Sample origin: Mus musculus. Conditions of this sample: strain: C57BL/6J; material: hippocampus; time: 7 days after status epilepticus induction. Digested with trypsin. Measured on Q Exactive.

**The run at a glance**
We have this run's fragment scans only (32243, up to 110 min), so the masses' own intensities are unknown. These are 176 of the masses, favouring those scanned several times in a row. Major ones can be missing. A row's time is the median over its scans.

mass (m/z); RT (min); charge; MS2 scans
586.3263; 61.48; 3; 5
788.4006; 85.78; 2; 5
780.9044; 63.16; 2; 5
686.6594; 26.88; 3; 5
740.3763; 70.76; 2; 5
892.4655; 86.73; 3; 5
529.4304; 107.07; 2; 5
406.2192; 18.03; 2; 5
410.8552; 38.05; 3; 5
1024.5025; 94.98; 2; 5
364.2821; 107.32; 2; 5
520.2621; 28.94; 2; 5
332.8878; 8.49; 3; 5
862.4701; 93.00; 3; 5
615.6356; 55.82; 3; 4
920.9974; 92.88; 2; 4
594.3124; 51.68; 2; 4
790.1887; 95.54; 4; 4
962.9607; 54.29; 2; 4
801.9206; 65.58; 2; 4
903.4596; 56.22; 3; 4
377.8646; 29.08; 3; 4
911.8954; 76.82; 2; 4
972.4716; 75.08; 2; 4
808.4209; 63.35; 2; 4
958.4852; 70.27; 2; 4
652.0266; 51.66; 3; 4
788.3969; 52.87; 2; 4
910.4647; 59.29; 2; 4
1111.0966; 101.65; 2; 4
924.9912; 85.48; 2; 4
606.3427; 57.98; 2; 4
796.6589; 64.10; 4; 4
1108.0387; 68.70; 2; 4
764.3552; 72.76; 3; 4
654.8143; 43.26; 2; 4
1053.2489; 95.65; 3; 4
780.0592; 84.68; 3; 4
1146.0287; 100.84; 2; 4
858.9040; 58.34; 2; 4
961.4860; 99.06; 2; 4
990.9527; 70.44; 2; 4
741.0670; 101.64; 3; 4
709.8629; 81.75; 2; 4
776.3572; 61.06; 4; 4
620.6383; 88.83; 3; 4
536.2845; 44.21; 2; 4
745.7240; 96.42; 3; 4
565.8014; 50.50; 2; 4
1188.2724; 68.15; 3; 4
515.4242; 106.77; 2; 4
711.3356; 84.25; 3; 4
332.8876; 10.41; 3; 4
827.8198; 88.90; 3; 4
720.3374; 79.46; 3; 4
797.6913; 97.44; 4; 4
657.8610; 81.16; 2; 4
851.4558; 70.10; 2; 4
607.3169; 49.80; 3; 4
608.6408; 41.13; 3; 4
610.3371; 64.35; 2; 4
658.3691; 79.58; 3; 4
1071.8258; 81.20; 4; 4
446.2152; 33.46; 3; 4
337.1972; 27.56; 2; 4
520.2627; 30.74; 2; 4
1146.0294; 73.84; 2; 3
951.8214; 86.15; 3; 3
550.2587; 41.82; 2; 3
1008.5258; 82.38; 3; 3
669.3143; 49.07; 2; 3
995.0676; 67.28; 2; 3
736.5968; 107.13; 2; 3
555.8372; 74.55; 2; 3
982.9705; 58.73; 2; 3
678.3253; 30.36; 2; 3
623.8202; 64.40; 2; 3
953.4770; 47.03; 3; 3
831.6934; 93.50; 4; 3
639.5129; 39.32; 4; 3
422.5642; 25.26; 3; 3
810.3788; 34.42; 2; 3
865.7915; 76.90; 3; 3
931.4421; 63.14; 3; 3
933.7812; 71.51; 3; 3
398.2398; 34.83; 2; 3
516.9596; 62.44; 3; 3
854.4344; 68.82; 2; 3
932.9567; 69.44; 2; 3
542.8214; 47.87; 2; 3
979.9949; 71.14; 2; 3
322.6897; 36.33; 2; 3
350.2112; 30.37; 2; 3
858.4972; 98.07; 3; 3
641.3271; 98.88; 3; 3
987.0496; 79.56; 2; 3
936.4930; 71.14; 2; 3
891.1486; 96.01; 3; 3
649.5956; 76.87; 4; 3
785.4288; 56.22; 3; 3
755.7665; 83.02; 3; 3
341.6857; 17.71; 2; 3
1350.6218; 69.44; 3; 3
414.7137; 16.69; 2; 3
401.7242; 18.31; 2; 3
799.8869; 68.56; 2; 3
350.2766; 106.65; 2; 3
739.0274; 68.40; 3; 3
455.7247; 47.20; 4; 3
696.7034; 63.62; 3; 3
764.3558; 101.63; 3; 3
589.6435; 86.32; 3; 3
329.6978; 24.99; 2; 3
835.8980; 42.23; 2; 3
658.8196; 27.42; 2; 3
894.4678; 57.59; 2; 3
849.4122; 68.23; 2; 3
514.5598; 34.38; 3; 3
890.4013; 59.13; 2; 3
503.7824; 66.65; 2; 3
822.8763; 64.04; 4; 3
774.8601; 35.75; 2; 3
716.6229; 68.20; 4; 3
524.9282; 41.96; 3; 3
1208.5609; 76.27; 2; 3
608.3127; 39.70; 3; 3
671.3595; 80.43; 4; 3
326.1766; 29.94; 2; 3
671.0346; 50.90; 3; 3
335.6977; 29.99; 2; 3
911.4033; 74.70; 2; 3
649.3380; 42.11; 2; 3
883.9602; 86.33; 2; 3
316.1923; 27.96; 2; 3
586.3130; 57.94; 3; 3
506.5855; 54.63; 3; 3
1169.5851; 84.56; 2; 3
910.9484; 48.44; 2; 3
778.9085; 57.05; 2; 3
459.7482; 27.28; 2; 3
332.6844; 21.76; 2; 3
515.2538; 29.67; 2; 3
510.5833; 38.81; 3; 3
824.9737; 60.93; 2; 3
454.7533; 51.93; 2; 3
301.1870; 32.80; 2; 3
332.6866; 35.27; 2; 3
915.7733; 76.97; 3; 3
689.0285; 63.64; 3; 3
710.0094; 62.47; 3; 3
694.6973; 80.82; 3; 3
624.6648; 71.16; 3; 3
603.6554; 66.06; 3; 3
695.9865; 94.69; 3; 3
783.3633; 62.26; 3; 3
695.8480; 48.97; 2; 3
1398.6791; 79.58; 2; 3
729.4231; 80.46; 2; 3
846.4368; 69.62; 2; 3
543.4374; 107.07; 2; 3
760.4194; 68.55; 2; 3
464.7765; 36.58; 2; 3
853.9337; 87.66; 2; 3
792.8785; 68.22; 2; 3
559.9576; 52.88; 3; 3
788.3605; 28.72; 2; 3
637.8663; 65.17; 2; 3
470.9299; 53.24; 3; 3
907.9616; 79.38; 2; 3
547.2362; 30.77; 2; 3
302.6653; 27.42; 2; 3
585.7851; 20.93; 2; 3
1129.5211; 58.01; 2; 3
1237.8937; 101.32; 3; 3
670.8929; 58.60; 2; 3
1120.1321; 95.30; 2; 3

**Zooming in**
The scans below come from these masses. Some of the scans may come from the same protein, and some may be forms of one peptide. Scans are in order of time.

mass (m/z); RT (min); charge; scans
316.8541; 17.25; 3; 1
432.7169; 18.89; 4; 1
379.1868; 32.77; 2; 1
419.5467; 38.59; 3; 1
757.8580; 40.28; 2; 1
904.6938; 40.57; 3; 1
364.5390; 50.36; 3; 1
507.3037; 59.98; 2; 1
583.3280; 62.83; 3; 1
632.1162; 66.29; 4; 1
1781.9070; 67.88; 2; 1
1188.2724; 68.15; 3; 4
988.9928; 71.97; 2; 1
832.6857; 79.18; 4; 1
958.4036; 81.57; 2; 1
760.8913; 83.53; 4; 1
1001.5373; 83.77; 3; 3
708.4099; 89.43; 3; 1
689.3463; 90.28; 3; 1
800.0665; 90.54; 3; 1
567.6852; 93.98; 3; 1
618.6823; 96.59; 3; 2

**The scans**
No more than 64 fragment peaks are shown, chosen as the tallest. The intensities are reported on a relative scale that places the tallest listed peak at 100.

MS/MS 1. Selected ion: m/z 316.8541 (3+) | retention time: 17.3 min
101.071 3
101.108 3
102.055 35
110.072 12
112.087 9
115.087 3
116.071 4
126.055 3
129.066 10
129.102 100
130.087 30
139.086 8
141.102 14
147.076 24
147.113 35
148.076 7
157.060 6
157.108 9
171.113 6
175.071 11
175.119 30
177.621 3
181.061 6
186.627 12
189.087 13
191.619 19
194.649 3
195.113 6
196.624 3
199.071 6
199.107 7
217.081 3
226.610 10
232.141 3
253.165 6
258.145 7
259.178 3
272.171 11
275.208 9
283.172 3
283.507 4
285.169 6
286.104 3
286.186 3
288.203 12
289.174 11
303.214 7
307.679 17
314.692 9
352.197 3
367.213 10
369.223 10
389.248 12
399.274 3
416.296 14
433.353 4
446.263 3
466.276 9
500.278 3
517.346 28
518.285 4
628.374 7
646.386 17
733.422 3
Ion assignments:
129.102	y1-18
147.113	y1
102.055	immonium E
130.087	y1-17
517.346	y4
646.386	y5
416.296	y3
367.213	y6^2
314.692	y5-18^2
112.087	immonium R-17
303.214	y2
628.374	y5-18
199.107	b2-17
286.186	y2-17
733.422	y6
101.108	a1
259.178	y4^2
399.274	y3-17
Candidates: {"KSSETLRK": "99%"}
From: 2',3'-cyclic-nucleotide 3'-phosphodiesterase (Cnp, P16330)

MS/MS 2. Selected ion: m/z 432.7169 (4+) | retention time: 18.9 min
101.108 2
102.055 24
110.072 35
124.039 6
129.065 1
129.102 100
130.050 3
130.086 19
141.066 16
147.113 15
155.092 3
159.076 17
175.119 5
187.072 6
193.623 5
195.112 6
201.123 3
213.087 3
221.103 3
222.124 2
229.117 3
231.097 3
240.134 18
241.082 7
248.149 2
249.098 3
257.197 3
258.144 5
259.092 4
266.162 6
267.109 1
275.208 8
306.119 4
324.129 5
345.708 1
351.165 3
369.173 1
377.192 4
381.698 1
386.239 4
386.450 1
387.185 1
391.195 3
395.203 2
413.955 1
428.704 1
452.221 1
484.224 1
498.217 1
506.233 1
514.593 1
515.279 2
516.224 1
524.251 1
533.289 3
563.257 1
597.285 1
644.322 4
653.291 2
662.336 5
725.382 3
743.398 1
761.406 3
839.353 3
Ion assignments: no assignments
Candidates: no confident match

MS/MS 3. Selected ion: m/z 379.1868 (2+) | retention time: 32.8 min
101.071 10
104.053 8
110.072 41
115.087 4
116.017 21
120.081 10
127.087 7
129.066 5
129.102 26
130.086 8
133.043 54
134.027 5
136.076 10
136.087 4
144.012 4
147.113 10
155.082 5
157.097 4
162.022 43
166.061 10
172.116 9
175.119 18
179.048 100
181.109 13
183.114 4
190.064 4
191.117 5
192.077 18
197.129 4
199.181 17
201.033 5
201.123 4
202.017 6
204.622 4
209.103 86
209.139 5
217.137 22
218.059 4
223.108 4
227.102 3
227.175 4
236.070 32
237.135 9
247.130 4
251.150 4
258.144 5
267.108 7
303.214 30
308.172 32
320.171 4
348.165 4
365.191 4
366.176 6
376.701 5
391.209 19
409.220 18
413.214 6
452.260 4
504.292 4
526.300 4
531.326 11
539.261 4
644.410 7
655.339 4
Ion assignments:
179.048	y1
209.103	b2
133.043	immonium C(cam)
110.072	immonium H
308.172	b3
236.070	y2
391.209	b4-18
409.220	b4
181.109	a2
237.135	int(HV)
209.139	int(HV-28)
504.292	b5-18
201.123	int(VT)
218.059	y2-18
183.114	int(VT-18)
Candidates: {"AHVTLGC(cam)": "98%"}
From: 2',3'-cyclic-nucleotide 3'-phosphodiesterase (Cnp, P16330)

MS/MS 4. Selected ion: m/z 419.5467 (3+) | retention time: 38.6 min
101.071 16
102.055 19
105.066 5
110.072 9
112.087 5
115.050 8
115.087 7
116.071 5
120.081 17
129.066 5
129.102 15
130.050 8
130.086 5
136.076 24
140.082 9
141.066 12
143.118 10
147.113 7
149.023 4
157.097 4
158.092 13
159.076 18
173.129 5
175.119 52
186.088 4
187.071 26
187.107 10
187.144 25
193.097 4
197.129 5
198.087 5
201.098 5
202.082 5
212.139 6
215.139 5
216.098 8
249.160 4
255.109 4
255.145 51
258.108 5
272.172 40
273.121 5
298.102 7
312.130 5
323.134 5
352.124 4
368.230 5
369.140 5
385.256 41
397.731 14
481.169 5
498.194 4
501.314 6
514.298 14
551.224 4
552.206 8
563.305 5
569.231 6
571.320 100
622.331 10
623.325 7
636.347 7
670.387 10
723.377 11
Ion assignments:
571.320	y5
175.119	y1
255.145	y2-17
385.256	y3
272.172	y2
187.071	int(GE)
102.055	immonium E
159.076	int(GE-28)
101.071	immonium Q
129.102	int(VG-28)
514.298	y4
158.092	y1-17
670.387	y6
115.050	b2
216.098	int(SQ)
569.231	b7-18
198.087	int(SQ-18)
368.230	y3-17
112.087	immonium R-17
312.130	b4-18
202.082	b3
273.121	int(GSQ)
258.108	int(GEA)
255.109	int(GSQ-18)
498.194	b6-18
186.088	int(QG)
157.097	int(VG)
Candidates: {"GGSQGEAVGELPR": "99%"}
From: 2',3'-cyclic-nucleotide 3'-phosphodiesterase (Cnp, P16330)

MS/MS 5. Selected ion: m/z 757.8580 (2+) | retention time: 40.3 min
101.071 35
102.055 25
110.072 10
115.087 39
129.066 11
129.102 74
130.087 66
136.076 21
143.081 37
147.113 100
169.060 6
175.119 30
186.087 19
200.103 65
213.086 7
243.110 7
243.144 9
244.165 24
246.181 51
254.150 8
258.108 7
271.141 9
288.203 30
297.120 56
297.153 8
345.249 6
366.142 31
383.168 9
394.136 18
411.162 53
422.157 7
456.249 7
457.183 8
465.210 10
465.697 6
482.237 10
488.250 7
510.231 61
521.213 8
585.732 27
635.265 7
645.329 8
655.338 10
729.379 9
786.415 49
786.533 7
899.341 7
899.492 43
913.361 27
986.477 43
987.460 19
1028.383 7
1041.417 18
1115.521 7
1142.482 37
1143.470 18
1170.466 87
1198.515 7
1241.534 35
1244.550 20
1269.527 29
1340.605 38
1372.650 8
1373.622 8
Ion assignments:
147.113	y1
1170.466	b11
129.102	y1-18
130.087	y1-17
200.103	b3
246.181	y2
115.087	a2
143.081	b2
101.071	immonium Q
1241.534	a12
1269.527	b12
913.361	b9
102.055	immonium E
136.076	immonium Y
1041.417	b10
243.144	a4
271.141	b4
1372.650	y12
422.157	b5
345.249	y3
Candidates: {"AAGAEEYAQQEVVK and a sodium ion in place of a proton (+21.982 Da), position not fixed by the fragments": "90%"}
From: 2',3'-cyclic-nucleotide 3'-phosphodiesterase (Cnp, P16330)

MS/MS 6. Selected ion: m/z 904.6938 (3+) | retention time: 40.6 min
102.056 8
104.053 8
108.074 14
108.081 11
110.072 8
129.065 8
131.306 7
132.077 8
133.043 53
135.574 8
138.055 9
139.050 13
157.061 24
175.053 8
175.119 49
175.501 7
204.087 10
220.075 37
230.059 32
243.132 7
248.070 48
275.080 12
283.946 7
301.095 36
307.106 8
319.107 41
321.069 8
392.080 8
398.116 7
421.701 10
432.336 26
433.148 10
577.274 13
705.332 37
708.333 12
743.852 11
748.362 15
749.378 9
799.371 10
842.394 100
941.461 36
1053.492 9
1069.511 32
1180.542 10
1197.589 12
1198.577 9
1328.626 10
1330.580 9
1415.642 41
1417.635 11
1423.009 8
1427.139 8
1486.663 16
Ion assignments:
842.394	y6
133.043	a1
175.119	y1
248.070	b2
1415.642	y11
319.107	b3
705.332	y5
220.075	a2
301.095	b3-18
941.461	y7
230.059	b2-18
1069.511	y8
1486.663	y12
577.274	y4
1197.589	y9
275.080	int(NC(cam))
708.333	y11^2
743.852	y12^2
433.148	b4
799.371	y13-17^2
421.701	y6^2
1180.542	y9-17
1328.626	y10
321.069	int(C(cam)C(cam))
110.072	immonium H
104.053	immonium M
102.056	immonium E
243.132	int(IE)
Candidates: {"C(cam)SANC(cam)C(cam)EDTQASMQQVHQC(cam)IER": "99%"}
From: Protein FAM136A (Fam136a, Q9CR98)

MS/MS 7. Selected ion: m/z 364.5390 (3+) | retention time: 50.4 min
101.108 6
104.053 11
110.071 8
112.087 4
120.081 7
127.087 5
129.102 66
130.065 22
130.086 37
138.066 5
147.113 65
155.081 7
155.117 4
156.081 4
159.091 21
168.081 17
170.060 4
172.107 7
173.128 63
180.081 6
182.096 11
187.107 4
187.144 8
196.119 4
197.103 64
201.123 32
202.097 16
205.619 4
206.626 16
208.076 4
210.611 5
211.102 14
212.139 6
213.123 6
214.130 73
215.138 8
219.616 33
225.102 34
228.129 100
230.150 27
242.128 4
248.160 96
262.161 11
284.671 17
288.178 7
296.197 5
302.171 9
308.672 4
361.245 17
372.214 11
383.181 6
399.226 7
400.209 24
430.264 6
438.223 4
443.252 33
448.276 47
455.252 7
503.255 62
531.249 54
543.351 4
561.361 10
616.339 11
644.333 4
Ion assignments:
248.160	y2
214.130	b2
129.102	y1-18
147.113	y1
197.103	b2-17
173.128	int(LS-28)
503.255	a4
531.249	b4
448.276	y4
130.086	y1-17
201.123	int(LS)
230.150	y2-18
400.209	b3
159.091	immonium W
361.245	y3
372.214	a3
104.053	immonium M
616.339	a5
561.361	y5
302.171	int(SLT)
187.144	int(LT-28)
215.138	int(LT)
383.181	b3-17
430.264	y4-18
101.108	immonium K
644.333	b5
112.087	immonium R-17
543.351	y5-18
196.119	b2-18
Candidates: {"GRWMLSLTK": "99%"}
From: 2',3'-cyclic-nucleotide 3'-phosphodiesterase (Cnp, P16330)

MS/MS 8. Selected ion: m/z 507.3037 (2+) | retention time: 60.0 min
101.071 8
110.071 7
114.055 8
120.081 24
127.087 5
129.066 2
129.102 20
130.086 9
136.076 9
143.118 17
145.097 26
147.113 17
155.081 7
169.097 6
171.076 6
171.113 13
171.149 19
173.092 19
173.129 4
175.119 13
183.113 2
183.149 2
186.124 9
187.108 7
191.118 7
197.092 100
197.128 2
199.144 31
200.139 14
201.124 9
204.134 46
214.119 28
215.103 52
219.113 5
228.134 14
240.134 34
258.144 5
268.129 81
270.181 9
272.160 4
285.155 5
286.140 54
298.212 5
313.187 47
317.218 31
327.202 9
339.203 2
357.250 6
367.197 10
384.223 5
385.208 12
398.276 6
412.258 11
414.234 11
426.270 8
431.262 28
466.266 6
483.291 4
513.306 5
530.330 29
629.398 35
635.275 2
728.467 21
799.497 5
Ion assignments:
197.092	b2-18
268.129	b3-18
286.140	b3
215.103	b2
313.187	int(VVN)
204.134	y2
629.398	y6
317.218	y3
199.144	int(VV)
530.330	y5
431.262	y4
214.119	int(VN)
145.097	int(TA-28)
728.467	y7
129.102	y1-18
171.149	int(VV-28)
173.092	int(TA)
147.113	y1
143.118	int(AV-28)
200.139	int(NI-28)
228.134	int(NI)
171.113	int(AV)
385.208	b4
412.258	int(VVVN)
414.234	y4-17
367.197	b4-18
270.181	int(AVV)
327.202	int(VNI)
130.086	y1-17
186.124	y2-18
114.055	b1
426.270	int(VVNI)
155.081	int(TA-18)
187.108	a2
466.266	b5-18
298.212	int(VVV)
258.144	a3
513.306	y5-17
384.223	int(VNIG)
799.497	y8
285.155	int(NIG)
272.160	int(TAV)
Candidates: {"(ac)-ATAVVVNIGK": "99%"}
From: Bifunctional phosphoribosylaminoimidazole carboxylase/phosphoribosylaminoimidazole succinocarboxamide synthetase (Paics, Q9DCL9)

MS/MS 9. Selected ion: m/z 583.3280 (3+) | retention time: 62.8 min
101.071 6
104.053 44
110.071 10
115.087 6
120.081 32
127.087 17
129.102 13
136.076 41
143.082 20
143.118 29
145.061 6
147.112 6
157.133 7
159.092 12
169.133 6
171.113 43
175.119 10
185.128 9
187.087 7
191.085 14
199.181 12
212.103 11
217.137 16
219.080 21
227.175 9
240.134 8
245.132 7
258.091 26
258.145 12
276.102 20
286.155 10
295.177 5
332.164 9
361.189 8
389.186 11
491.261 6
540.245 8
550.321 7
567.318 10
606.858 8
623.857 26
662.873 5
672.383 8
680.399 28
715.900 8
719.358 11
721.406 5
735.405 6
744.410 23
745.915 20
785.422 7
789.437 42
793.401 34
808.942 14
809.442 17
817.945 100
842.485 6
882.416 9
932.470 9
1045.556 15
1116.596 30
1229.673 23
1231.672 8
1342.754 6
Ion assignments:
817.945	y14^2
104.053	immonium M
171.113	b2
789.437	y13^2
136.076	immonium Y
793.401	y6
120.081	immonium F
1116.596	y9-17
143.118	a2
680.399	y11^2
258.091	int(GSM-18)
623.857	y10^2
1229.673	y10-17
219.080	int(SM)
745.915	y12^2
276.102	int(GSM)
809.442	y14-17^2
217.137	int(MI-28)
1045.556	y8-17
808.942	y14-18^2
191.085	int(SM-28)
258.145	b3
199.181	int(IL-28)
212.103	int(PN)
389.186	b4
567.318	y9^2
227.175	int(IL)
185.128	int(LA)
932.470	y7-17
332.164	int(SMI)
240.134	b3-18
540.245	y4
361.189	a4
157.133	int(LA-28)
245.132	int(MI)
1342.754	y11-17
145.061	int(GS)
Candidates: {"LGSMILALRPRPNYF": "99%"}
From: Ganglioside-induced differentiation-associated protein 1 (Gdap1, O88741)

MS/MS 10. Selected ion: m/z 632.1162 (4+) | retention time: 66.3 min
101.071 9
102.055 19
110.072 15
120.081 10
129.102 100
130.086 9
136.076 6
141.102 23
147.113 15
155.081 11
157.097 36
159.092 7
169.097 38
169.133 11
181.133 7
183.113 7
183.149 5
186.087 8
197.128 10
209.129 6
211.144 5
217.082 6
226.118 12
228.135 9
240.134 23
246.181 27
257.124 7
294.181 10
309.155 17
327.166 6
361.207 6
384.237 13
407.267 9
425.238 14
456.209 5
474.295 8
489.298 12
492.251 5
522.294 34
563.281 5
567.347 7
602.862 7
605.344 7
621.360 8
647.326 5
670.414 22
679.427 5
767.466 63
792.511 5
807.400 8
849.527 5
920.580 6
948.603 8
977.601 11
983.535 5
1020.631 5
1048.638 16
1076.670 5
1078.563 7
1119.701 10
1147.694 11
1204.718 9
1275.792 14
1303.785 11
Ion assignments:
129.102	a2
767.466	y7
169.097	int(PA)
157.097	b2
522.294	int(PPVLD)
246.181	y2
240.134	int(PAA)
141.102	int(PA-28)
670.414	y6
102.055	immonium E
147.113	y1
425.238	int(PVLD)
1275.792	a14
384.237	y7^2
1303.785	b14
169.133	int(VP-28)
294.181	int(PPV)
197.128	int(VP)
407.267	int(PPVL)
1204.718	b13
130.086	y1-17
101.071	immonium Q
228.135	b3
621.360	int(PPVLDV)
948.603	b10
474.295	y4
186.087	int(QG)
567.347	b12^2
602.862	b13^2
257.124	int(QGA)
361.207	y3
327.166	int(PAAS)
217.082	int(SE)
983.535	y9
211.144	int(PL)
183.149	int(PL-28)
456.209	int(PAASE)
Candidates: {"GVAGALRPLLQGAVPAASEPPVLDVK": "99%"}
From: Cytochrome b-c1 complex subunit Rieske, mitochondrial (Uqcrfs1, Q9CR68)

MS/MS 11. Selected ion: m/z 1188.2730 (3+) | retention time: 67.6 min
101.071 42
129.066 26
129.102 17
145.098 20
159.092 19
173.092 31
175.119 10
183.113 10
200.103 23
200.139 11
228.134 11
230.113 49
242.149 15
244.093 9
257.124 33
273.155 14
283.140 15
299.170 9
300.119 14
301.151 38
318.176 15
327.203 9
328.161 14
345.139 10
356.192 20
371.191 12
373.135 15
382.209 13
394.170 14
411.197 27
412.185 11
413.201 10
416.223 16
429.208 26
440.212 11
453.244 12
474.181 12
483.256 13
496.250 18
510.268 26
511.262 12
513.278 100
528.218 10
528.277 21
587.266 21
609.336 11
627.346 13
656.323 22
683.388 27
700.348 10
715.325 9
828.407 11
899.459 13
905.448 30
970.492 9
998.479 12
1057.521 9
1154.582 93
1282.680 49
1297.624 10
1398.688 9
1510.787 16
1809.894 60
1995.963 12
Ion assignments:
513.278	y5
1154.582	y12
1809.894	y18
230.113	b3
1282.680	y13
101.071	immonium Q
301.151	b4
257.124	int(GAQ)
173.092	b2
905.448	y18^2
683.388	y7
411.197	b5-18
510.268	b6-18
429.208	b5
129.066	int(AG)
200.103	y4-17^2
656.323	int(PSDLDK)
528.277	b6
145.098	a2
356.192	int(GAQV)
159.092	immonium W
496.250	y5-17
1510.787	y15
416.223	y4
242.149	int(LQ)
283.140	b4-18
373.135	int(DQE)
300.119	int(PSD)
328.161	int(AGAQ)
273.155	a4
899.459	y9
627.346	b7
371.191	int(QEL)
474.181	int(TDQE)
1995.963	y19
998.479	y19^2
200.139	int(QV-28)
609.336	b7-18
228.134	int(QV)
412.185	b5-17
413.201	int(PSDL)
345.139	int(TDQ)
175.119	y1
327.203	int(QVV)
970.492	y10
244.093	int(DQ)
1057.521	y11
299.170	int(AQV)
Candidates: {"TAGAQVVLTDQELQLWPSDLDKPSASEGLPPGSR": "99%"}
From: 2',3'-cyclic-nucleotide 3'-phosphodiesterase (Cnp, P16330)

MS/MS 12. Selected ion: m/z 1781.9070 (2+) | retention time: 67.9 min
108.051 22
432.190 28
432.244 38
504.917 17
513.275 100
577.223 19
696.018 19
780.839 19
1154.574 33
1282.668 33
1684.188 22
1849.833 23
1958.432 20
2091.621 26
Same neutral mass as scan 11, at another charge and at about the same time. Shared peaks include scan 11's y5, y12 and y13.
Ion assignments:
513.275	y5
1154.574	y12
1282.668	y13
Candidates: {"TAGAQVVLTDQELQLWPSDLDKPSASEGLPPGSR": "60%"}
From: 2',3'-cyclic-nucleotide 3'-phosphodiesterase (Cnp, P16330), if the peptide is right

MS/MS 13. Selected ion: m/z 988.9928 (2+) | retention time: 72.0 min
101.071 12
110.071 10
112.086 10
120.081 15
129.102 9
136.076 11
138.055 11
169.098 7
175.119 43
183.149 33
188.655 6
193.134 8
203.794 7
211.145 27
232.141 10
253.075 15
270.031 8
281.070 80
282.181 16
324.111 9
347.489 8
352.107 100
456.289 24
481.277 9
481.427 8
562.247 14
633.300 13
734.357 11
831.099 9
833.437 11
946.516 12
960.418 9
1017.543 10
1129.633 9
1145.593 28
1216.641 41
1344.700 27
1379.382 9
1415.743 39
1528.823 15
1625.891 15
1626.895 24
Ion assignments:
352.107	b3
281.070	b2
175.119	y1
1216.641	y11
1415.743	y13
1145.593	y10
1344.700	y12
1626.895	y15 iso1
282.181	int(APL)
1528.823	y14
1625.891	y15
253.075	a2
562.247	b5
101.071	immonium Q
946.516	y8
734.357	y6
833.437	y7
112.086	immonium R-17
1017.543	y9
110.071	immonium H
324.111	a3
481.277	int(PLAQA)
960.418	b9
169.098	int(AP)
Candidates: {"C(pyrocam)HAPLAQAQALVTSELER": "75%"}
From: Protein FAM136A (Fam136a, Q9CR98), if the peptide is right

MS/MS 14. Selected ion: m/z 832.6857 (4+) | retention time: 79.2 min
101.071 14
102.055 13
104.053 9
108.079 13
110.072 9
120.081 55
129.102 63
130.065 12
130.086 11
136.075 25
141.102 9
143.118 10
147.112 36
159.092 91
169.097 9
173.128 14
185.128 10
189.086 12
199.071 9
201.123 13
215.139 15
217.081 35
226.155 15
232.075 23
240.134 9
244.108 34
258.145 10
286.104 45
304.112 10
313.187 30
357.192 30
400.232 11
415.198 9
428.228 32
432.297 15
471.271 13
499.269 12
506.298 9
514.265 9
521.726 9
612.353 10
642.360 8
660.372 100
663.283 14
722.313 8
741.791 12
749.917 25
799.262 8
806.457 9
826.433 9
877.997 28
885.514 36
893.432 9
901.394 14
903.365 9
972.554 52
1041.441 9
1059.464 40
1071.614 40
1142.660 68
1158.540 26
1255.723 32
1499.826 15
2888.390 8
Ion assignments:
660.372	y6
159.092	immonium W
1142.660	y11
129.102	y1-18
120.081	immonium F
972.554	y9
286.104	int(SES-18)
1071.614	y10
1059.464	b10
885.514	y8
147.112	y1
217.081	int(SE)
244.108	int(GW)
428.228	int(ALGW)
1255.723	y12
357.192	int(LGW)
313.187	int(SPK)
1158.540	b11
749.917	y14^2
136.075	immonium Y
226.155	int(PK)
901.394	b8
173.128	int(LS-28)
102.055	immonium E
201.123	int(LS)
189.086	int(SE-28)
130.086	y1-17
304.112	int(SES)
258.145	int(SAV)
185.128	int(IA)
104.053	immonium M
514.265	int(PGPYV)
240.134	int(SAV-18)
110.072	immonium H
199.071	int(SE-18)
806.457	y15^2
521.726	b10-17^2
506.298	y4
415.198	int(PGPY)
1041.441	b10-18
722.313	b14-18^2
Candidates: {"GSNMFNHLSAVSESIAALGWIAVSPKPGPYVK": "90%"}
From: Adenylyl cyclase-associated protein 2 (Cap2, Q9CYT6)

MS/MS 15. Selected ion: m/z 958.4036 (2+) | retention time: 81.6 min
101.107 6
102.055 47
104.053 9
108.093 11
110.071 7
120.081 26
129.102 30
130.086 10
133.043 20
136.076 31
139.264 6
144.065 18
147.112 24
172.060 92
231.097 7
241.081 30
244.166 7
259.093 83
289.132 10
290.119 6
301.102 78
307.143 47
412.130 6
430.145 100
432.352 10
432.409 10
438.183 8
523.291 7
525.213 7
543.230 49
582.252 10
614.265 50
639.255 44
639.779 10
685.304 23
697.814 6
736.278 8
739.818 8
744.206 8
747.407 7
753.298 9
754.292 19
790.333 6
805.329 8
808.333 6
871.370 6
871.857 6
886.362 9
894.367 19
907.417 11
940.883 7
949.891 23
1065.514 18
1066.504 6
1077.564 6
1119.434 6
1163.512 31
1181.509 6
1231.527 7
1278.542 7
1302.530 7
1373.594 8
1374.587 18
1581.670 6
Ion assignments: no assignments
Candidates: unknown

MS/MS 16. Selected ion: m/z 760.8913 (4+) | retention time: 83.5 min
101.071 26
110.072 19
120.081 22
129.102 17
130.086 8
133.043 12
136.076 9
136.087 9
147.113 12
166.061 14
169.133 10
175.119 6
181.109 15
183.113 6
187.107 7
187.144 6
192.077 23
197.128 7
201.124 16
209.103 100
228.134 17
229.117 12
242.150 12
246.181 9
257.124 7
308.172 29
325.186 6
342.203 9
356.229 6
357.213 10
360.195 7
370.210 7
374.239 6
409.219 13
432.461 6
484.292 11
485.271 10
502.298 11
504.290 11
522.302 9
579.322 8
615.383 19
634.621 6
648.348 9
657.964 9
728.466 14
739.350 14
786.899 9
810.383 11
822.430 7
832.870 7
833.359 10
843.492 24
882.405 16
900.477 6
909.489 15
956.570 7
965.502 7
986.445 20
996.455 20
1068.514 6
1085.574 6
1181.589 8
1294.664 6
Ion assignments: no assignments
Candidates: none found

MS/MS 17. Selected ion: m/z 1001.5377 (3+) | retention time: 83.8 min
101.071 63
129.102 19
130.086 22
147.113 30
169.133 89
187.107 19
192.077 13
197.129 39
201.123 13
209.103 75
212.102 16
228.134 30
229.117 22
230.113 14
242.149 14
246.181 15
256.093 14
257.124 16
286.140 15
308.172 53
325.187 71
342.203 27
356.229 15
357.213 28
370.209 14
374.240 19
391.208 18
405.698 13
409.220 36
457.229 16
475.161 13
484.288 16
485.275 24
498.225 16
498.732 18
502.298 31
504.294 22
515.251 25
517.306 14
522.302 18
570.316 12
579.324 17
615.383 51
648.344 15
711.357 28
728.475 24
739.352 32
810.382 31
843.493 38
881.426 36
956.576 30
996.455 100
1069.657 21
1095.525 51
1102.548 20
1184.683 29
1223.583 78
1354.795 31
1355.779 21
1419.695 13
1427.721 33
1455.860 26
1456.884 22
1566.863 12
Relative to scan 3, the neutral mass is about 2245.23 Da heavier. Shared peaks include scan 3's b2, b3 and b4.
Ion assignments:
996.455	b10
169.133	int(PV-28)
1223.583	b12
209.103	b2
325.187	int(VQP)
101.071	immonium Q
308.172	b3
1095.525	b11
615.383	y5
197.129	int(PV)
843.493	y7
881.426	b9
409.220	b4
739.352	b7
502.298	y4
1354.795	y12
956.576	y8
147.113	y1
228.134	int(VQ)
1184.683	y10
357.213	y3-17
711.357	a7
342.203	int(LDL)
485.275	y4-17
504.294	b5-18
130.086	y1-17
229.117	int(LD)
1069.657	y9
129.102	y1-18
374.240	y3
522.302	b5
391.208	b4-18
498.732	b10^2
579.324	b6
212.102	int(QT-18)
457.229	int(DLLD)
484.288	y4-18
257.124	int(QQ)
246.181	y2
356.229	y3-18
286.140	int(ADV)
230.113	int(QT)
242.149	int(LQ)
370.209	int(LQQ)
405.698	b8^2
1419.695	b14
201.123	int(VT)
1566.863	y14-17
Candidates: {"AHVTLGC(cam)AADVQPVQTGLDLLDILQQVK": "99%"}
From: 2',3'-cyclic-nucleotide 3'-phosphodiesterase (Cnp, P16330)

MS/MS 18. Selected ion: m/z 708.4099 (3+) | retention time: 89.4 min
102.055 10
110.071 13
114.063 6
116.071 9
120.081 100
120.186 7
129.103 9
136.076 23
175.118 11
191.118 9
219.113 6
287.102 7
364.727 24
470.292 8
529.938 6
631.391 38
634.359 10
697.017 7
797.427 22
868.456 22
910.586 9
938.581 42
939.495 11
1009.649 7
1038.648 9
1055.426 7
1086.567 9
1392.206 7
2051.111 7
Ion assignments:
120.081	immonium F
938.581	b8
631.391	b5
364.727	b6^2
136.076	immonium Y
797.427	y6
868.456	y7
939.495	y8
175.118	y1
634.359	y5
1086.567	y9
191.118	int(FA-28)
910.586	a8
219.113	int(FA)
Candidates: {"IRFTLPPLVFAAYQLAFR": "99%"}
From: Vacuolar protein sorting-associated protein 35 (Vps35, Q9EQH3)

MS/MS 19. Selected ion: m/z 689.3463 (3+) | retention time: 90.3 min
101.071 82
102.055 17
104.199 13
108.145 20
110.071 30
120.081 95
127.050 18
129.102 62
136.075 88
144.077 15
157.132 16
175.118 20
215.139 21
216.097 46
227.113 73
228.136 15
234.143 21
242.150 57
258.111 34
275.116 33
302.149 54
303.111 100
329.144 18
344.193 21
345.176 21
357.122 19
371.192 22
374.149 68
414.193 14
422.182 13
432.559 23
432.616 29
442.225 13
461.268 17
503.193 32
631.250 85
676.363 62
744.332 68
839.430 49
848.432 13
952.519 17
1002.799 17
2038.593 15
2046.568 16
Ion assignments:
303.111	b2
136.075	immonium Y
631.250	b5
101.071	immonium Q
374.149	b3
744.332	b6
129.102	y1-18
676.363	y6
242.150	int(QI)
839.430	y7
216.097	int(SQ)
258.111	int(EQ)
275.116	a2
503.193	b4
371.192	int(EQI)
234.143	y2
344.193	y3-18
345.176	y3-17
357.122	b3-17
329.144	int(AEQ)
461.268	y4
952.519	y8
102.055	immonium E
228.136	int(QV)
144.077	a1
Candidates: {"(cam)-NMAEQIIQEIYSQVQSK": "75%"}
From: Transketolase (Tkt, P40142), if the peptide is right

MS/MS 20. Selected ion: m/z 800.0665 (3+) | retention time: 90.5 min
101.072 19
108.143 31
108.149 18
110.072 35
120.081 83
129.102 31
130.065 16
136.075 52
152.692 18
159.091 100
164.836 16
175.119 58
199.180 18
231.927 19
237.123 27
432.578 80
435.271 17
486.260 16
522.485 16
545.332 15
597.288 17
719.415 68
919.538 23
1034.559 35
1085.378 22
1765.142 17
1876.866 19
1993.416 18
Ion assignments:
159.091	immonium W
120.081	immonium F
719.415	y6
175.119	y1
136.075	immonium Y
1034.559	y9
237.123	a2
919.538	y8
101.072	immonium Q
435.271	y3
Candidates: {"TYAAC(cam)QDALWALDSLGQVFIR": "90%"}
From: MKIAA0297 protein (Tecpr2, Q6ZQE1)

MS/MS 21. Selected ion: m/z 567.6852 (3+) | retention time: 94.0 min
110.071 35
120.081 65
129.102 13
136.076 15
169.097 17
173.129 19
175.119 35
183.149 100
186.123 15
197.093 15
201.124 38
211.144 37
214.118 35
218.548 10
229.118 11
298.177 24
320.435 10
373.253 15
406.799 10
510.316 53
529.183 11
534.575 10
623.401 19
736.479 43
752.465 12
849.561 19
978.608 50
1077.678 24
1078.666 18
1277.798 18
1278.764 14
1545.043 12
Ion assignments:
183.149	int(PL-28)
510.316	y4
978.608	y8
736.479	y6
201.124	int(LS)
211.144	int(PL)
110.071	immonium H
175.119	y1
214.118	b2
298.177	int(PLS)
1077.678	y9
623.401	y5
173.129	int(LS-28)
849.561	y7
1078.666	b10
1277.798	y11
197.093	b2-17
373.253	y3
186.123	a2
229.118	int(VE)
Candidates: {"VNPLSLVEIILHVVR": "99%"}
From: 26S proteasome non-ATPase regulatory subunit 13 (Psmd13, Q9WVJ2)

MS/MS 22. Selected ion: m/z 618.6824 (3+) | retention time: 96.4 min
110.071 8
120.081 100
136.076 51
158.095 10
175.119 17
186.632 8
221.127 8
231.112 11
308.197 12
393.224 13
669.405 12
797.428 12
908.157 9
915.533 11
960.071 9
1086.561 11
Ion assignments:
120.081	immonium F
136.076	immonium Y
175.119	y1
393.224	y3
308.197	int(LPP)
797.428	y6
915.533	b8
231.112	b2-18
221.127	a2
Candidates: {"FTLPPLVFAAYQLAFR": "90%"}
From: Vacuolar protein sorting-associated protein 35 (Vps35, Q9EQH3)

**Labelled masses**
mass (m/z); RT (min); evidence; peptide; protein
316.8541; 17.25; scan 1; KSSETLRK; Cnp
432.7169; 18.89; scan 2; unknown; -
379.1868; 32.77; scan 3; AHVTLGC(cam); Cnp
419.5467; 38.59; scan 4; GGSQGEAVGELPR; Cnp
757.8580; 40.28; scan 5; AAGAEEYAQQEVVK, carrying a sodium ion in place of a proton (+21.982 Da) at an undetermined site; Cnp
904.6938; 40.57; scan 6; C(cam)SANC(cam)C(cam)EDTQASMQQVHQC(cam)IER; Fam136a
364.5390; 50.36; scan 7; GRWMLSLTK; Cnp
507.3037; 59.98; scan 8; (ac)-ATAVVVNIGK; Paics
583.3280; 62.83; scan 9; LGSMILALRPRPNYF; Gdap1
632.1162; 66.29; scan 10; GVAGALRPLLQGAVPAASEPPVLDVK; Uqcrfs1
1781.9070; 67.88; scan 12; TAGAQVVLTDQELQLWPSDLDKPSASEGLPPGSR (uncertain); Cnp, if the peptide is right
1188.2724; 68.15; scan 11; TAGAQVVLTDQELQLWPSDLDKPSASEGLPPGSR; Cnp
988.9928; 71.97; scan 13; C(pyrocam)HAPLAQAQALVTSELER (uncertain); Fam136a, if the peptide is right
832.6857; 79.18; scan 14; GSNMFNHLSAVSESIAALGWIAVSPKPGPYVK; Cap2
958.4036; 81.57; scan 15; unknown; -
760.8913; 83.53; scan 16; unknown; -
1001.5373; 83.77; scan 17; AHVTLGC(cam)AADVQPVQTGLDLLDILQQVK; Cnp
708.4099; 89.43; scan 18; IRFTLPPLVFAAYQLAFR; Vps35
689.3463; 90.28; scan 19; (cam)-NMAEQIIQEIYSQVQSK (uncertain); Tkt, if the peptide is right
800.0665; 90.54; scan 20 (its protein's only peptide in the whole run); TYAAC(cam)QDALWALDSLGQVFIR; Tecpr2 (rests on one peptide)
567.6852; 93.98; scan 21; VNPLSLVEIILHVVR; Psmd13
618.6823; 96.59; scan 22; FTLPPLVFAAYQLAFR; Vps35

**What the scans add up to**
- Scans 1, 3, 4, 5, 7, 11 and 17: 7 peptides of 2',3'-cyclic-nucleotide 3'-phosphodiesterase (Cnp, P16330). These scans cover residues 196-203, 261-274, 294-368 and 377-385 of its 420 residues. Scan 12 may belong here too.
- Scans 18 and 22: 2 peptides of Vacuolar protein sorting-associated protein 35 (Vps35, Q9EQH3). These scans cover residues 525-542 of its 796 residues.